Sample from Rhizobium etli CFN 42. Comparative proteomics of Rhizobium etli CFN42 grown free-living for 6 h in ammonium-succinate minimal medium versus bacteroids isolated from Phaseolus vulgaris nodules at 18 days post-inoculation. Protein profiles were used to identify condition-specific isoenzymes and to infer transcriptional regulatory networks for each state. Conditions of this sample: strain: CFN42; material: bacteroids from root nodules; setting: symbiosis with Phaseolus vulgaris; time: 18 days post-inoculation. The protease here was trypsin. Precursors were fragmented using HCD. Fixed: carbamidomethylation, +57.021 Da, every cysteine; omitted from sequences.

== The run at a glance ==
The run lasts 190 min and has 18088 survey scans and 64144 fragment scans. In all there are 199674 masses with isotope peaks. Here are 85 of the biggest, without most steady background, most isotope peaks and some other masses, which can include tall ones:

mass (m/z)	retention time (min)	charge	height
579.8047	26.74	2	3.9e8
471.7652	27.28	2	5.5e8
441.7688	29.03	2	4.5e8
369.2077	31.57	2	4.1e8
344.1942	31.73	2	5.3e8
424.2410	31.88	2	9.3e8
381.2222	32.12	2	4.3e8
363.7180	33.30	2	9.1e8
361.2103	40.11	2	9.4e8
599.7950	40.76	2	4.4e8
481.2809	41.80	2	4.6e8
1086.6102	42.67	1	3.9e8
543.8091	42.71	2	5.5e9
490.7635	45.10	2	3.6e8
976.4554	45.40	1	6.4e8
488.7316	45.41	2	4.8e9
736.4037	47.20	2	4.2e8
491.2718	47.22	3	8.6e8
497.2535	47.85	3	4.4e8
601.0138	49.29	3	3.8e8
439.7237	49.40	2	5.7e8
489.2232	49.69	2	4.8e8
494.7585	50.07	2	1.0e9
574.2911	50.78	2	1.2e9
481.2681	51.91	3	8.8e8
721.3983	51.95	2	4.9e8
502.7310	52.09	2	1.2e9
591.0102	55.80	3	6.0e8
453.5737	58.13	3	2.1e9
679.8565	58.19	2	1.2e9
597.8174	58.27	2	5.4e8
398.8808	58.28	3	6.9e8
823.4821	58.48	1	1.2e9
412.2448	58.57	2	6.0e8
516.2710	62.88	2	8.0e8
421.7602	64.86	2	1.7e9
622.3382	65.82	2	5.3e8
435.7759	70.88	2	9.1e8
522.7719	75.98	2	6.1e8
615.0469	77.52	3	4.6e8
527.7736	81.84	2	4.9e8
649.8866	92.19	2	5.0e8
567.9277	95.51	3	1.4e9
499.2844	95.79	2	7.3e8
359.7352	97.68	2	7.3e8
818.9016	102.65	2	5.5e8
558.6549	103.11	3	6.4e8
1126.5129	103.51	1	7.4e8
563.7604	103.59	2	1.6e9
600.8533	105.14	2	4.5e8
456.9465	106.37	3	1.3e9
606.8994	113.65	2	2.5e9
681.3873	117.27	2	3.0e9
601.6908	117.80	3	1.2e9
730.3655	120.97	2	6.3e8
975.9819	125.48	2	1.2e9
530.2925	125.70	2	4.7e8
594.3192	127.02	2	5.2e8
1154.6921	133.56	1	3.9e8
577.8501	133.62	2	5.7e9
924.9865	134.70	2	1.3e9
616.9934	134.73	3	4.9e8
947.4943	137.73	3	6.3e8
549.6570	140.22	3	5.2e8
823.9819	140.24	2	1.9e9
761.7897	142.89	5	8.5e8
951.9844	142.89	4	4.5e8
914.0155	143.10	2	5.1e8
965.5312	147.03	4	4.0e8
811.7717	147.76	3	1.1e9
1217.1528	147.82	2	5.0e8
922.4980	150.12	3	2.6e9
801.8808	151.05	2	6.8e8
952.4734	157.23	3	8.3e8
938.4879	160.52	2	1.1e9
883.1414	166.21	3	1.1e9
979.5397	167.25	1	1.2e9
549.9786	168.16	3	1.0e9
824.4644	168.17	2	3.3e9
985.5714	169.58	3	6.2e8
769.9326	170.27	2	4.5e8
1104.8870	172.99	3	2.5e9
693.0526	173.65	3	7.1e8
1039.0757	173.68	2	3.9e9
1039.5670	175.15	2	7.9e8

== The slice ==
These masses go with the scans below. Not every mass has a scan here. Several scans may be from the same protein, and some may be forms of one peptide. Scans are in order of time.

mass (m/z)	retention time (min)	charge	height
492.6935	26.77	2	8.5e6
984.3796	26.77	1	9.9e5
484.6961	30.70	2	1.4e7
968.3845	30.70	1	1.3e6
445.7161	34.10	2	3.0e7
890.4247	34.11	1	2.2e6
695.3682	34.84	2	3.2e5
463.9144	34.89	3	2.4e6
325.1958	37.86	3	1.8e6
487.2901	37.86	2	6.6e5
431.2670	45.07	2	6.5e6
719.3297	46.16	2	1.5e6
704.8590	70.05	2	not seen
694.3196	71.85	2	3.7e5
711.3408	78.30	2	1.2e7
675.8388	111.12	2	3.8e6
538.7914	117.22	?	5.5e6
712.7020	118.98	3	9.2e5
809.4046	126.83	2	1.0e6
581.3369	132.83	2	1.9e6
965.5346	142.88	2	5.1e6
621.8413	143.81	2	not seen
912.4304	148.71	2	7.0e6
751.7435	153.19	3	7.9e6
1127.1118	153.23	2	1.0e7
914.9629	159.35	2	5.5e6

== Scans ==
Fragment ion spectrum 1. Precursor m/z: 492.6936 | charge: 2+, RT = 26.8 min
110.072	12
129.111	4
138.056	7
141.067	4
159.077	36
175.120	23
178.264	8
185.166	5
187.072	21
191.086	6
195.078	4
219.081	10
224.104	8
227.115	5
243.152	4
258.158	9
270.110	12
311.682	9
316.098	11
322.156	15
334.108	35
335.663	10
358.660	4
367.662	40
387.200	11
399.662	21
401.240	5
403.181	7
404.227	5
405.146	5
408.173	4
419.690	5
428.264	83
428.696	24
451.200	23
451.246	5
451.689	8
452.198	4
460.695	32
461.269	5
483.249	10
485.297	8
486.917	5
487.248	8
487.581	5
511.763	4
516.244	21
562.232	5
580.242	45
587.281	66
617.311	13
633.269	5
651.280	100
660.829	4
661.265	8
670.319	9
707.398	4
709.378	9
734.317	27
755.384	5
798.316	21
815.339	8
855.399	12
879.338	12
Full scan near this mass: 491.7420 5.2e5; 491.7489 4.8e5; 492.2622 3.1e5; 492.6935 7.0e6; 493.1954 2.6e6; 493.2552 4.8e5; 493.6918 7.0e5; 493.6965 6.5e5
Fragment annotation:
ion	m/z
y1 +R	175.120
y2 +M[Oxidation]	322.156
y3 +E	451.200
y4 +E	580.242
y5 +A	651.280
y6 +M[Oxidation]	798.316
y6++	399.662
b2 +DA	187.072
b3 +M[Oxidation]	334.108
b4 +A	405.146
y2-CH4SO	258.158
y3-CH4SO	387.200
y4-CH4SO	516.244
y4-H2O	562.232
y5-CH4SO	587.281
y5-H2O	633.269
y6-CH4SO	734.317
y6-CH4SO++	367.662
b3-CH4SO	270.110
b3-H2O	316.098
a2	159.077
precursor-CH4SO++	460.695
Candidate peptides:
#1 DAM[Oxidation]AEEM[Oxidation]R, probability 99%
From: Pyruvate dehydrogenase E1 component subunit beta (pdhA2, Q2K8W6)

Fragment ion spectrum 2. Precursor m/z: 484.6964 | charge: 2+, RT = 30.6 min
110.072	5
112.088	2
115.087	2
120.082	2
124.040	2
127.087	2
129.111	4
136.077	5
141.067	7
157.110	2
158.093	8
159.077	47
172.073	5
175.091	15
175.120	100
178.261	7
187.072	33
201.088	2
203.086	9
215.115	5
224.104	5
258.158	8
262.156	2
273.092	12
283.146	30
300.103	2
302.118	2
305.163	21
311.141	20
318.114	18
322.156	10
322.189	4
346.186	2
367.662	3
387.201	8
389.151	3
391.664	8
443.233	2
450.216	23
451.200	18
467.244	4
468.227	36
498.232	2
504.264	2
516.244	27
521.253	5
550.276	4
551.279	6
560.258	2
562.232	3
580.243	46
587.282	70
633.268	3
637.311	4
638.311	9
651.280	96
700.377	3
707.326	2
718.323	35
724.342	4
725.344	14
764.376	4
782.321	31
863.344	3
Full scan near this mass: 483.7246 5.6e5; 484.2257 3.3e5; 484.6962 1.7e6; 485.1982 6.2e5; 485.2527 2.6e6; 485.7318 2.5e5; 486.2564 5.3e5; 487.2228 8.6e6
Against scan 1, this peptide measures about 15.99 Da lighter. Shared peaks include that scan's b2, y1, y2, y3, y4 and y5. Shifted by that mass, divided by the ion's charge: scan 1's b3 to 318.114, b4 to 389.151, y6 to 782.321, y6++ to 391.664.
Fragment annotation:
ion	m/z
y1 +R	175.120
y2 +M[Oxidation]	322.156
y3 +E	451.200
y4 +E	580.243
y5 +A	651.280
y6 +M	782.321
y6++	391.664
b2 +DA	187.072
b3 +M	318.114
b4 +A	389.151
y1-H2O	157.110
y1-NH3	158.093
y2-CH4SO	258.158
y3-CH4SO	387.201
y4-CH4SO	516.244
y4-H2O	562.232
y5-CH4SO	587.282
y5-H2O	633.268
y6-CH4SO	718.323
b3-H2O	300.103
a2	159.077
AM-CO internal	175.091
AE internal	201.088
AM internal	203.086
imm. R-NH3	112.088
Candidate peptides:
#1 DAMAEEM[Oxidation]R, probability 99%
From: Pyruvate dehydrogenase E1 component subunit beta (pdhA2, Q2K8W6)

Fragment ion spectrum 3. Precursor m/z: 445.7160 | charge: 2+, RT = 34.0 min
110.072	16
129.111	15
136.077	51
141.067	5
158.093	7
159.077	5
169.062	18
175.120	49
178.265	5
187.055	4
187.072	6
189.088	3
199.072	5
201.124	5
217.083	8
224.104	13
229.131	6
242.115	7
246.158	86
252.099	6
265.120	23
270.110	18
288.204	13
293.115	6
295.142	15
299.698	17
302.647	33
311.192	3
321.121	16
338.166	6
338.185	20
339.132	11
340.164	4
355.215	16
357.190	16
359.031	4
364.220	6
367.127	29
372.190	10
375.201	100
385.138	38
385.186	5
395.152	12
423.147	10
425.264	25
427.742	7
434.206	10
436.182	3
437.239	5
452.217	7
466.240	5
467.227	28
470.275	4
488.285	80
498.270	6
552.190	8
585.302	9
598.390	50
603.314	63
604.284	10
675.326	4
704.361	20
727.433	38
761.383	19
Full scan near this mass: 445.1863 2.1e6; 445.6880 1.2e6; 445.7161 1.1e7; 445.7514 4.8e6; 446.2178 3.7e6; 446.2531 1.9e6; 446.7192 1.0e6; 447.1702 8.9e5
Fragment annotation:
ion	m/z
y1 +R	175.120
y2 +A	246.158
y3 +E	375.201
y4 +L	488.285
y5 +D	603.314
y6 +T	704.361
y7 +G	761.383
b2 +EG	187.072
y1-NH3	158.093
y2-NH3	229.131
y3-H2O	357.190
y4-H2O	470.275
y5-H2O	585.302
y7-H2O++	372.190
b2-H2O	169.062
b3-H2O	270.110
b4-H2O	385.138
a2	159.077
TD-CO internal	189.088
TD-H2O internal	199.072
TD internal	217.083
Candidate peptides:
#1 EGTDLEAR, probability 99%
From: Alcohol dehydrogenase 2 (RHE_CH02884, Q2K684)

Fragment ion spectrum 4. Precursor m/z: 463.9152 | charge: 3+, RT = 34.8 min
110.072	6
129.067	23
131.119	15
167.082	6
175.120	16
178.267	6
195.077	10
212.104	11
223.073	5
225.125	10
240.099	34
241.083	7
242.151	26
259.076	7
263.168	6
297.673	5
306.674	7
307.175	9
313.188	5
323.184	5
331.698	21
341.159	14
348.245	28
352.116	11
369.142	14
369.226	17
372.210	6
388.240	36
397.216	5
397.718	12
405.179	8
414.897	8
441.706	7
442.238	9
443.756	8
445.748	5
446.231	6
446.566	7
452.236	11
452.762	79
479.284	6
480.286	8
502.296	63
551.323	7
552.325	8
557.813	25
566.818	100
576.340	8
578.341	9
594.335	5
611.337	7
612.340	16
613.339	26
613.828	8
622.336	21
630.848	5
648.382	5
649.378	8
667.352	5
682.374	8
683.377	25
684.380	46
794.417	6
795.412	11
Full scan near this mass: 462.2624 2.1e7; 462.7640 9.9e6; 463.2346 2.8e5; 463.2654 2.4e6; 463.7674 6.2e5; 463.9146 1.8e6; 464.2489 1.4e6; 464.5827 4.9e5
Fragment annotation:
ion	m/z
y1 +R	175.120
y3 +PP	369.226
y4++ +R	263.168
y5++ +H	331.698
y6++ +I	388.240
y7++ +E	452.762
y8++ +V	502.296
y9++ +E	566.818
y10++ +Q	630.848
y5-NH3++	323.184
y7-H2O++	443.756
y9-H2O++	557.813
y10-NH3++	622.336
b2-H2O	240.099
b2-NH3	241.083
b3-H2O	369.142
imm. H	110.072
Candidate peptides:
#1 EQEVEIHRPPR, probability 99%
From: Nitrogen fixation protein (RHE_PD00231, Q8KLC0)

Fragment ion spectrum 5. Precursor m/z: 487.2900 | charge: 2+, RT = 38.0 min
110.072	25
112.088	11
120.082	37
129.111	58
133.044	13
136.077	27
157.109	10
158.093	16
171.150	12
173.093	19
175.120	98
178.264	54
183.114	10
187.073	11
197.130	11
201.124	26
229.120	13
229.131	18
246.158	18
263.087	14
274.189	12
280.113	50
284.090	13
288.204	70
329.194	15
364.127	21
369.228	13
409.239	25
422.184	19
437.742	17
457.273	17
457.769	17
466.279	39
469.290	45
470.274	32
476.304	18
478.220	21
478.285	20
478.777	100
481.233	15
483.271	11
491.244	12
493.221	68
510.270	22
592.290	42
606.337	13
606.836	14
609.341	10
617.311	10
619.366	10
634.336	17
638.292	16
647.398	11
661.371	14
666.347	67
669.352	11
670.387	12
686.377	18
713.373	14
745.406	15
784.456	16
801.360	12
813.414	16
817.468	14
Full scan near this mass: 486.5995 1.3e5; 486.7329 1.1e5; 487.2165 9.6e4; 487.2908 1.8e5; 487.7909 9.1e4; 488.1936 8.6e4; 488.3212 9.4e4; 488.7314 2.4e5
Fragment annotation:
ion	m/z
y1 +R	175.120
y2 +I	288.204
y5 +PFE	661.371
y6 +R	817.468
y6++	409.239
b5	686.377
y1-H2O	157.109
y1-NH3	158.093
b5-NH3	669.352
precursor-H2O++	478.285
precursor-NH3++	478.777
imm. R-NH3	112.088
imm. F	120.082
Candidate peptides:
#1 RRPFEIR, probability 90%
From: Leucyl/phenylalanyl-tRNA--protein transferase (aat, Q2K927)

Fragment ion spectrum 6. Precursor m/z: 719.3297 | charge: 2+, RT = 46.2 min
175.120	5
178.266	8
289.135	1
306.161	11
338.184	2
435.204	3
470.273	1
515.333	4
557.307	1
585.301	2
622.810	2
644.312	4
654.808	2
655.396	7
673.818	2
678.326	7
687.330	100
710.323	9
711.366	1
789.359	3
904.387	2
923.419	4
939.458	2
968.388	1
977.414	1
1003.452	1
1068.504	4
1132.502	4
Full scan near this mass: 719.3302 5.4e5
Fragment annotation:
ion	m/z
y1 +R	175.120
y2 +M	306.161
y3 +E	435.204
y8	968.388
y11++ +ALR	654.808
b4	470.273
b5 +D	585.301
b9	1003.452
b10 +E	1132.502
y2-NH3	289.135
y7-CH4SO	789.359
y8-CH4SO	904.387
y11-CH4SO++	622.810
b9-CH4SO	939.458
b10-CH4SO	1068.504
a5	557.307
precursor-CH4SO++	687.330
precursor-H2O++	710.323
Candidate peptides:
#1 EALRDAM[Oxidation]AEEMR, probability 99%
From: Pyruvate dehydrogenase E1 component subunit beta (pdhA2, Q2K8W6)

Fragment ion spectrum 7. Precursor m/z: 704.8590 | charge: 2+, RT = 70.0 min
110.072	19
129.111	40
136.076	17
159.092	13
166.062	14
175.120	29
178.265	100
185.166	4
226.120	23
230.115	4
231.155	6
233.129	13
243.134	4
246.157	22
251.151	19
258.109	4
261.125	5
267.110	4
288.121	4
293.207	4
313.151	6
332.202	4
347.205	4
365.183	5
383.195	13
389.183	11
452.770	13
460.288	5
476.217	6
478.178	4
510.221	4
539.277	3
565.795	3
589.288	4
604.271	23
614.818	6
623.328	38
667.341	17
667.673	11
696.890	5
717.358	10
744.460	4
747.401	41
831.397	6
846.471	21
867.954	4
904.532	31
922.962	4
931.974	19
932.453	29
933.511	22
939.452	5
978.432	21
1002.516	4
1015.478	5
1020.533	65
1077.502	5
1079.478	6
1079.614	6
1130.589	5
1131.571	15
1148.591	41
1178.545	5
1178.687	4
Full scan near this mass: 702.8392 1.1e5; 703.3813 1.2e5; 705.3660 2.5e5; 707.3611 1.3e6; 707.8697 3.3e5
Fragment annotation:
ion	m/z
y1 +R	175.120
y3 +AT	347.205
y4 +I	460.288
y7 +GTE	747.401
y8 +V	846.471
y9 +S	933.511
y10 +S	1020.533
y11 +Q	1148.591
y12++ +P	623.328
b2 +YP	261.125
b3 +Q	389.183
b4 +S	476.217
y10-H2O	1002.516
y11-H2O	1130.589
y11-NH3	1131.571
y11-H2O++	565.795
y12-NH3++	614.818
a2	233.129
GTE internal	288.121
PQS internal	313.151
imm. Y	136.076
Candidate peptides:
#1 YPQSSVGTEIATR, probability 99%
From: Pyruvate dehydrogenase E1 component subunit beta (pdhA2, Q2K8W6)

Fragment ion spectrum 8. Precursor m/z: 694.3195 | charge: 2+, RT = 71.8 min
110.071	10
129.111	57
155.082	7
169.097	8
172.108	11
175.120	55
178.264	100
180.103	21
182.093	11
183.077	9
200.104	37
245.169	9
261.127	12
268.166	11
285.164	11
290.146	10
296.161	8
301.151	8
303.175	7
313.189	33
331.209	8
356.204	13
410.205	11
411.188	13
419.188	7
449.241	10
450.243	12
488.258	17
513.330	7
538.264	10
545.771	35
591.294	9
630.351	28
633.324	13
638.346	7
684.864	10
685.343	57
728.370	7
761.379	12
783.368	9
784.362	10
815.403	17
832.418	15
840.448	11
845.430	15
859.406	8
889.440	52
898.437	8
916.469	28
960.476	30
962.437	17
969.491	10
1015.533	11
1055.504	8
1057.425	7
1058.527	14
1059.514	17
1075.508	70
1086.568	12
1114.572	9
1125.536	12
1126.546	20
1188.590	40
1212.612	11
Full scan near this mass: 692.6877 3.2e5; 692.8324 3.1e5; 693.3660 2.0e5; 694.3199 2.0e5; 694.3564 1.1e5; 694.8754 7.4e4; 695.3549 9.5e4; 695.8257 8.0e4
Fragment annotation:
ion	m/z
y1 +R	175.120
y3 +GV	331.209
y5 +ME	591.294
y7++ +VE	410.205
y8++ +R	488.258
y9++ +D	545.771
b2 +[Gln->pyro-Glu]-QA	183.077
b9	1057.425
a2	155.082
Candidate peptides:
#1 [Gln->pyro-Glu]-QADDRVEMEGVR, probability 85%
From: tRNA modification GTPase MnmE (mnmE, Q2K2S0)

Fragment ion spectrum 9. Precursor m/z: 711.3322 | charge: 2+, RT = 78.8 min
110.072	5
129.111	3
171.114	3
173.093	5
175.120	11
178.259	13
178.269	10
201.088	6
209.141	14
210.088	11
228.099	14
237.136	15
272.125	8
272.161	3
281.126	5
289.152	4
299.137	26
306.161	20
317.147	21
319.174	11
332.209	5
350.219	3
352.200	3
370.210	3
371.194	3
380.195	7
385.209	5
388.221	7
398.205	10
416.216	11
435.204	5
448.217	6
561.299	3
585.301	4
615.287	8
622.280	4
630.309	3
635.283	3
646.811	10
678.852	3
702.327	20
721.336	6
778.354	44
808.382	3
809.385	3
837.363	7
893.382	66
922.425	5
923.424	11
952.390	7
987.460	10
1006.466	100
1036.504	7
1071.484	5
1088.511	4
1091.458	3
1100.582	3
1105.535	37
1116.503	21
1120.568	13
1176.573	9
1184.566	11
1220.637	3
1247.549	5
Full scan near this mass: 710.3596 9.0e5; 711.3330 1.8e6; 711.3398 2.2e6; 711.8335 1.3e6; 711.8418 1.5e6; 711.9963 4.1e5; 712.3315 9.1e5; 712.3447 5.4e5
Relative to scan 6, this peptide measures about 16.00 Da lighter. Shared peaks include that scan's b5, y1, y2 and y3. Moved by the same mass, divided by the ion's charge: that scan's b9 to 987.460, b10 to 1116.503, y8 to 952.390, y11++ to 646.811.
Fragment annotation:
ion	m/z
y1 +R	175.120
y2 +M	306.161
y3 +E	435.204
y5 +AE	635.283
y7 +AM	837.363
y8 +D	952.390
y11++ +ALR	646.811
b2 +EA	201.088
b5 +LRD	585.301
b9	987.460
b10 +E	1116.503
b11 +M	1247.549
y9-NH3	1091.458
a2	173.093
a10	1088.511
precursor-H2O++	702.327
Candidate peptides:
#1 EALRDAMAEEMR, probability 99%
From: Pyruvate dehydrogenase E1 component subunit beta (pdhA2, Q2K8W6)
Likely interfering peptide: AEALLNSVSGTSDR, charge 2, m/z 710.36; its peaks: b3 272.125, b4 385.209, y6 622.280, y8 808.382, y9 922.425

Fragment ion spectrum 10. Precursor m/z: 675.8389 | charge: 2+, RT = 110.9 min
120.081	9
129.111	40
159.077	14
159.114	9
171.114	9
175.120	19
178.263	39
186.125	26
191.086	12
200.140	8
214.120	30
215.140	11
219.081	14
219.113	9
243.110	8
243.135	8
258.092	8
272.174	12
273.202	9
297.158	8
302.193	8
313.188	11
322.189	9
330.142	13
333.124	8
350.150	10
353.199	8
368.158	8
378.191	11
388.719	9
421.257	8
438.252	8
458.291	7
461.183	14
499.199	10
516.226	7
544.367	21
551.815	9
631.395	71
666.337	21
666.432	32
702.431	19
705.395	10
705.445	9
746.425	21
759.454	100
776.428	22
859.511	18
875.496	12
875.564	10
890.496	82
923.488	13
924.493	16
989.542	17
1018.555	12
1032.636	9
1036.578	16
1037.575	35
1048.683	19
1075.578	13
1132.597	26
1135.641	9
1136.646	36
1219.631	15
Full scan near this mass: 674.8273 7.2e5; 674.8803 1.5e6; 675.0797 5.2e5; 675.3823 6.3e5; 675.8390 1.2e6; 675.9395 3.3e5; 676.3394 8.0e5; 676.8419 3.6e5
Fragment annotation:
ion	m/z
y1 +R	175.120
y2 +F	322.189
y3 +V	421.257
y5 +PI	631.395
y6 +A	702.431
y7 +G	759.454
y8 +M	890.496
y9 +Q	1018.555
y10 +G	1075.578
y11 +G	1132.597
y12 +S	1219.631
b2 +MS	219.081
b4 +GG	333.124
b5 +Q	461.183
b3-H2O	258.092
a2	191.086
GGQ internal	243.110
SGGQ internal	330.142
imm. F	120.081
Candidate peptides:
#1 MSGGQMGAPIVFR, probability 99%
From: Pyruvate dehydrogenase E1 component subunit beta (pdhA2, Q2K8W6)

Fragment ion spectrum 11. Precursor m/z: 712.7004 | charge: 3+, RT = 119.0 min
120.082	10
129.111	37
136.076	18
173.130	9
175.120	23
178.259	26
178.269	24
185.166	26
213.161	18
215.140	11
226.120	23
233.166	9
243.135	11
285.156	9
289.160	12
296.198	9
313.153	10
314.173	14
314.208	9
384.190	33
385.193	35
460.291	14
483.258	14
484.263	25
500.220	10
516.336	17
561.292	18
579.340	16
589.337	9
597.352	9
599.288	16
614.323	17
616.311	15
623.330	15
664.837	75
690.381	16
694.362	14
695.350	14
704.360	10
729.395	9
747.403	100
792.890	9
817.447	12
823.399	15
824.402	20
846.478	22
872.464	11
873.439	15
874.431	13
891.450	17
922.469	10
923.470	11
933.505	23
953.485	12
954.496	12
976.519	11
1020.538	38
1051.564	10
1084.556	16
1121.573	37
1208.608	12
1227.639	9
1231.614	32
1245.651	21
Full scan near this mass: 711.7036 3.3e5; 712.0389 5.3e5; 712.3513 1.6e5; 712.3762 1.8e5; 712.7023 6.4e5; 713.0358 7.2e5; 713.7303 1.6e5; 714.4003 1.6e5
Compared with scan 7, the neutral mass is about 727.38 Da heavier. Recurring here: that scan's y1, y4, y7, y8, y9, y10 and y12++.
Fragment annotation:
ion	m/z
y1 +R	175.120
y4 +IAT	460.291
y5 +E	589.337
y6 +T	690.381
y7 +G	747.403
y8 +V	846.478
y9 +S	933.505
y10 +S	1020.538
y12 +PQ	1245.651
y12++	623.330
b2 +LV	213.161
b3 +T	314.208
b8	891.450
y7-H2O	729.395
y12-H2O	1227.639
y12-H2O++	614.323
b3-H2O	296.198
b8-H2O	873.439
a2	185.166
PQS internal	313.153
EIA internal	314.173
imm. Y	136.076
Candidate peptides:
#1 LVTVEEGYPQSSVGTEIATR, probability 99%
From: Pyruvate dehydrogenase E1 component subunit beta (pdhA2, Q2K8W6)

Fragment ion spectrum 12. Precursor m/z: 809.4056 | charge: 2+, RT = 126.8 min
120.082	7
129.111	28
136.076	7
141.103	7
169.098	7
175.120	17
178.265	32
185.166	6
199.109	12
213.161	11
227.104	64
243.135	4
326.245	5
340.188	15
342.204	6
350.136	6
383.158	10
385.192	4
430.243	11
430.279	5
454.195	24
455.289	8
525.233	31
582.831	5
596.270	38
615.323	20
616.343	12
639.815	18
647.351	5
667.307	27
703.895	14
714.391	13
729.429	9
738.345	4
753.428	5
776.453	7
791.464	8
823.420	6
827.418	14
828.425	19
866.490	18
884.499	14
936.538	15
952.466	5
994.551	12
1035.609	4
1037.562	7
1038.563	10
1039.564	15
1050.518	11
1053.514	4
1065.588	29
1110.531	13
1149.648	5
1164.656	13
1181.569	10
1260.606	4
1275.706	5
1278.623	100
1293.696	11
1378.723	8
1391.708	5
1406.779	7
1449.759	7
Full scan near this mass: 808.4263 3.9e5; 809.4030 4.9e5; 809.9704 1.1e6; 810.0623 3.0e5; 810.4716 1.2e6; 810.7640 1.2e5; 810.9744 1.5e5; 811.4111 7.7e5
Fragment annotation:
ion	m/z
y1 +R	175.120
y7	823.420
y8 +E	952.466
y9 +T	1053.514
y10 +G	1110.531
y11 +A	1181.569
y12 +P	1278.623
y12++	639.815
y13 +I	1391.708
b2 +PE	227.104
b3 +I	340.188
y12-H2O	1260.606
a2	199.109
Candidate peptides:
#1 PEIPAGTEMVSMTVR, probability 99%
From: Pyruvate dehydrogenase E1 component subunit beta (pdhA2, Q2K8W6)

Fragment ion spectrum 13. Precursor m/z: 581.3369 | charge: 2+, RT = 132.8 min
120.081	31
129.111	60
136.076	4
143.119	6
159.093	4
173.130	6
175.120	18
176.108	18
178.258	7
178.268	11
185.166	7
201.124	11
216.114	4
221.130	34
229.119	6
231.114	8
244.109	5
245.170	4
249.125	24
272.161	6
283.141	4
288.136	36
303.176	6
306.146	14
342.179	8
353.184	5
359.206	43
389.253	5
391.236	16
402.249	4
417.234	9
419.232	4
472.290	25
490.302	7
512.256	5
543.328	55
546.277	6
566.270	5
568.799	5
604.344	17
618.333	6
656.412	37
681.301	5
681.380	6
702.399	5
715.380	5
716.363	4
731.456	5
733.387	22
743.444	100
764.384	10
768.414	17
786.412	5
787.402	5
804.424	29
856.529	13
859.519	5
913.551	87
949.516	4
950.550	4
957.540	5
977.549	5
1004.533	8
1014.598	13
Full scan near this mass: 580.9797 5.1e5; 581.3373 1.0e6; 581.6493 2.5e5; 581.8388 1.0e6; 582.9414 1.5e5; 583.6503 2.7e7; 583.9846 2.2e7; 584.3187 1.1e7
Fragment annotation:
ion	m/z
y1 +R	175.120
y3 +PS	359.206
y4 +I	472.290
y5 +A	543.328
y6 +L	656.412
y7 +S	743.444
y8 +L	856.529
y9 +G	913.551
y10 +T	1014.598
b2 +FT	249.125
b3 +G	306.146
b4 +L	419.232
y3-NH3	342.179
b2-H2O	231.114
b3-H2O	288.136
a2	221.130
a4	391.236
LS-CO internal	173.130
LS internal	201.124
TGL internal	272.161
imm. F	120.081
Candidate peptides:
#1 FTGLSLAIPSR, probability 99%
From: tRNA modification GTPase MnmE (mnmE, Q2K2S0)

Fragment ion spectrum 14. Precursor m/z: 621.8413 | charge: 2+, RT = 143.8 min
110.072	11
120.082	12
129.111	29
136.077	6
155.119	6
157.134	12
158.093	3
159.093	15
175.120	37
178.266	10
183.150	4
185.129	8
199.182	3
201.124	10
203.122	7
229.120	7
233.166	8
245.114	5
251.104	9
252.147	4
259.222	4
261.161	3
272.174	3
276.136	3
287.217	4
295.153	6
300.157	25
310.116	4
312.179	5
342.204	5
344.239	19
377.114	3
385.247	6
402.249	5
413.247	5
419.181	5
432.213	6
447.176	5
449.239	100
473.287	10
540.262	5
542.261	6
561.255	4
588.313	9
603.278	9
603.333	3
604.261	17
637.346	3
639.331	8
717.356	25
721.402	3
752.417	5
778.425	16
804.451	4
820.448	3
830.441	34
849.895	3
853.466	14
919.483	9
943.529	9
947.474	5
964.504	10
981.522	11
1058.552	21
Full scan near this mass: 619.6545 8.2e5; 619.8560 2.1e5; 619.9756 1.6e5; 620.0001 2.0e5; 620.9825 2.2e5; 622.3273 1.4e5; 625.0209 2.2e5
Fragment annotation:
ion	m/z
y1 +R	175.120
y4 +GLG	402.249
y5 +A	473.287
y6 +D	588.313
y7 +E	717.356
y8 +L	830.441
y9 +I	943.529
y10 +D	1058.552
b2 +AL	185.129
b3 +D	300.157
y1-NH3	158.093
a2	157.134
LDI internal	342.204
Candidate peptides:
#1 ALDILEDAGLGR, probability 99%
From: Alcohol dehydrogenase 2 (RHE_CH02884, Q2K684)

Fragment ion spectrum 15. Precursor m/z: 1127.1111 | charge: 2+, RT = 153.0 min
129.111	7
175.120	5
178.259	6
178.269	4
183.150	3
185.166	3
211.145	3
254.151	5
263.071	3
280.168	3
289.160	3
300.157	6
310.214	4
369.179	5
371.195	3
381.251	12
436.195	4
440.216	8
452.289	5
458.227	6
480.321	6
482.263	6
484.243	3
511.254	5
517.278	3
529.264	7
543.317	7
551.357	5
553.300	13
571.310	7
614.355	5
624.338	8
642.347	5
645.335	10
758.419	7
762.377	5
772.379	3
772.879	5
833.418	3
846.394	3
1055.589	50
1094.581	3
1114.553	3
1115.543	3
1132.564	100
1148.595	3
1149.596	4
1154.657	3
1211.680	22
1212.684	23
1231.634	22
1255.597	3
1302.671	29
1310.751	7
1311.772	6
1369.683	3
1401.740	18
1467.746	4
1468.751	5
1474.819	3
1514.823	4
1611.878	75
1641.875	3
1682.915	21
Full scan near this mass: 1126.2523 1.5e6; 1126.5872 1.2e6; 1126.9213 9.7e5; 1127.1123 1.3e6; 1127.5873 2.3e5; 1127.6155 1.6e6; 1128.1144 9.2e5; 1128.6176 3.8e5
Fragment annotation:
ion	m/z
y1 +R	175.120
y8	762.377
y9 +A	833.418
y12 +PTT	1132.564
y13 +V	1231.634
y14 +A	1302.671
y15 +V	1401.740
y16 +I	1514.823
y17 +P	1611.878
y18 +A	1682.915
b5	458.227
b6 +I	571.310
b7 +A	642.347
y12-H2O	1114.553
y12-NH3	1115.543
b3-H2O	254.151
b5-H2O	440.216
b6-H2O	553.300
b7-H2O	624.338
a6	543.317
a7	614.355
PI-CO internal	183.150
PI internal	211.145
LEG internal	300.157
PIV internal	310.214
EGIA internal	371.195
APIV internal	381.251
PIVAV internal	480.321
PTTAGT internal	529.264
Candidate peptides:
#1 ASLEGIAPIVAVPTTAGTGSEVGR, probability 90%
From: Alcohol dehydrogenase 2 (RHE_CH02884, Q2K684)

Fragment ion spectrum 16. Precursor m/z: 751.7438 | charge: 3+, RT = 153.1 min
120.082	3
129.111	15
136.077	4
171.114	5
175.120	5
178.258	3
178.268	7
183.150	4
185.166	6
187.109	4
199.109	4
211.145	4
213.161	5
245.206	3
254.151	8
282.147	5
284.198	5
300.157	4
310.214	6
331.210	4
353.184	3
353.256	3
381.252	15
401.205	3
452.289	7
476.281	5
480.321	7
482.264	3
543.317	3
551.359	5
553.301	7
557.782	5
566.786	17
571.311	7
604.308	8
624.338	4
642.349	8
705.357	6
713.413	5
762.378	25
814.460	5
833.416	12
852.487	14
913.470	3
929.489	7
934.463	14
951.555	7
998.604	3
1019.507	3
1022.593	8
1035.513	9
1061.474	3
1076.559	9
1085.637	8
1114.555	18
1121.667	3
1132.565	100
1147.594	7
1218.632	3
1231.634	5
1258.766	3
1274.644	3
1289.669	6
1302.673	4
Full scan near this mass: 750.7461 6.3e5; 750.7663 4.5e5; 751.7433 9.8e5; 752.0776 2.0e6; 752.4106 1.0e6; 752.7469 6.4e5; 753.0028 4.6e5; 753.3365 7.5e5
The same neutral mass as scan 15, in a different charge state and at about the same time. The peaks in common include that scan's b6, b7, y1, y8, y9, y12, y13 and y14.
Fragment annotation:
ion	m/z
y1 +R	175.120
y3 +VG	331.210
y6 +GSE	604.308
y7 +T	705.357
y7++	353.184
y8 +G	762.378
y9 +A	833.416
y10 +T	934.463
y11 +T	1035.513
y12 +P	1132.565
y12++	566.786
y13 +V	1231.634
y14 +A	1302.673
b4	401.205
b6 +GI	571.311
b7 +A	642.349
b9 +PI	852.487
b10 +V	951.555
b11 +A	1022.593
b12 +V	1121.667
y12-H2O	1114.555
y12-H2O++	557.782
b3-H2O	254.151
b6-H2O	553.301
b7-H2O	624.338
a6	543.317
GI internal	171.114
PI-CO internal	183.150
IV-CO internal	185.166
PT internal	199.109
PI internal	211.145
IV internal	213.161
LEG-H2O internal	282.147
IVA internal	284.198
LEG internal	300.157
PIV internal	310.214
APIV internal	381.252
PIVAV internal	480.321
Candidate peptides:
#1 ASLEGIAPIVAVPTTAGTGSEVGR, probability 99%
From: Alcohol dehydrogenase 2 (RHE_CH02884, Q2K684)

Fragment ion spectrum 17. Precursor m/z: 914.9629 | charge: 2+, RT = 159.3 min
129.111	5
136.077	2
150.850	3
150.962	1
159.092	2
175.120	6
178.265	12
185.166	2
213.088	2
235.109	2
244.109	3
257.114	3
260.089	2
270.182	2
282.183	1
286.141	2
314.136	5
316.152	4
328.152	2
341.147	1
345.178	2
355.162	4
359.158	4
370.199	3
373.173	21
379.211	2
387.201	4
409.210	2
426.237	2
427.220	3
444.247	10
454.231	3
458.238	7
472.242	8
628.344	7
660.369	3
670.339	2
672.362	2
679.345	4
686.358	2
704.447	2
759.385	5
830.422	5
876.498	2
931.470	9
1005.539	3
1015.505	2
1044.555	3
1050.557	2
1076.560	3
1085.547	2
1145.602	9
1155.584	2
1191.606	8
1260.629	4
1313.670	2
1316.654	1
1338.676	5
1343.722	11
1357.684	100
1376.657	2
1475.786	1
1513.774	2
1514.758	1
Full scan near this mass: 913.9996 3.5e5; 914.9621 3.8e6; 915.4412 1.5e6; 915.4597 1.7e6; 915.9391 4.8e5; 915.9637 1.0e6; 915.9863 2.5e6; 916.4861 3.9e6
Fragment annotation:
ion	m/z
y1 +R	175.120
y3 +PD	387.201
y4 +A	458.238
y6 +GI	628.344
y7 +M	759.385
y8 +A	830.422
y9 +T	931.470
y10 +L	1044.555
y11 +T	1145.602
y12 +D	1260.629
y13 +P	1357.684
y13++	679.345
y15 +GV	1513.774
b3 +SDL	316.152
b4 +G	373.173
b5 +V	472.242
y13-H2O++	670.339
b4-H2O	355.162
b5-H2O	454.231
a4	345.178
a5	444.247
PD internal	213.088
LGV internal	270.182
IAP internal	282.183
DLG internal	286.141
PDT internal	314.136
PDTL internal	427.220
Candidate peptides:
#1 SDLGVPDTLTAMGIAPDR, probability 99%
From: Alcohol dehydrogenase 2 (RHE_CH02884, Q2K684)

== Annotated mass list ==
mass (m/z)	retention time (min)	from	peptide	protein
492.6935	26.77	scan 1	DAM[Oxidation]AEEM[Oxidation]R	pdhA2
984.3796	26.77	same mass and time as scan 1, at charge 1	DAM[Oxidation]AEEM[Oxidation]R	pdhA2
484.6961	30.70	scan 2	DAMAEEM[Oxidation]R	pdhA2
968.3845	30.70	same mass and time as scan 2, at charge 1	DAMAEEM[Oxidation]R	pdhA2
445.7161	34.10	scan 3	EGTDLEAR	Alcohol dehydrogenase 2 (Q2K684)
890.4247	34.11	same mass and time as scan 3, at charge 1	EGTDLEAR	Alcohol dehydrogenase 2 (Q2K684)
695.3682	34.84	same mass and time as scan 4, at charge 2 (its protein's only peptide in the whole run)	EQEVEIHRPPR	Nitrogen fixation protein (Q8KLC0) (rests on one peptide)
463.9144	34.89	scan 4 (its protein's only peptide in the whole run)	EQEVEIHRPPR	Nitrogen fixation protein (Q8KLC0) (rests on one peptide)
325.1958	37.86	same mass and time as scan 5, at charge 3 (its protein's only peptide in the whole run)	RRPFEIR	aat (rests on one peptide)
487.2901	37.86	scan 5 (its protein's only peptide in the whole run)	RRPFEIR	aat (rests on one peptide)
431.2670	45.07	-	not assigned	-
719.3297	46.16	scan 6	EALRDAM[Oxidation]AEEMR	pdhA2
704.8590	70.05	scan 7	YPQSSVGTEIATR	pdhA2
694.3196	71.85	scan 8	[Gln->pyro-Glu]-QADDRVEMEGVR	mnmE
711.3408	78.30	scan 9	EALRDAMAEEMR	pdhA2
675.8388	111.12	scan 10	MSGGQMGAPIVFR	pdhA2
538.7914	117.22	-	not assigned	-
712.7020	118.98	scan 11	LVTVEEGYPQSSVGTEIATR	pdhA2
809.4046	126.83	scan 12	PEIPAGTEMVSMTVR	pdhA2
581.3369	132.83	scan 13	FTGLSLAIPSR	mnmE
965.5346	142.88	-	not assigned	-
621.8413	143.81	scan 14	ALDILEDAGLGR	Alcohol dehydrogenase 2 (Q2K684)
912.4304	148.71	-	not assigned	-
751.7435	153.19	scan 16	ASLEGIAPIVAVPTTAGTGSEVGR	Alcohol dehydrogenase 2 (Q2K684)
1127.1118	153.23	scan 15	ASLEGIAPIVAVPTTAGTGSEVGR	Alcohol dehydrogenase 2 (Q2K684)
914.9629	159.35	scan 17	SDLGVPDTLTAMGIAPDR	Alcohol dehydrogenase 2 (Q2K684)

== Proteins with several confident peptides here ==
- Scans 1, 2, 6, 7, 9, 10, 11 and 12: 6 peptides of Pyruvate dehydrogenase E1 component subunit beta (pdhA2, Q2K8W6). These scans cover residues 131-157, 242-254 and 395-414 of its 464 residues.
- Scans 3, 14, 15, 16 and 17: 4 peptides of Alcohol dehydrogenase 2 (RHE_CH02884, Q2K684). These scans cover residues 90-101, 169-192, 277-284 and 368-385 of its 419 residues.
- Scans 8 and 13: 2 peptides of tRNA modification GTPase MnmE (mnmE, Q2K2S0). These scans cover residues 276-287 and 364-374 of its 437 residues.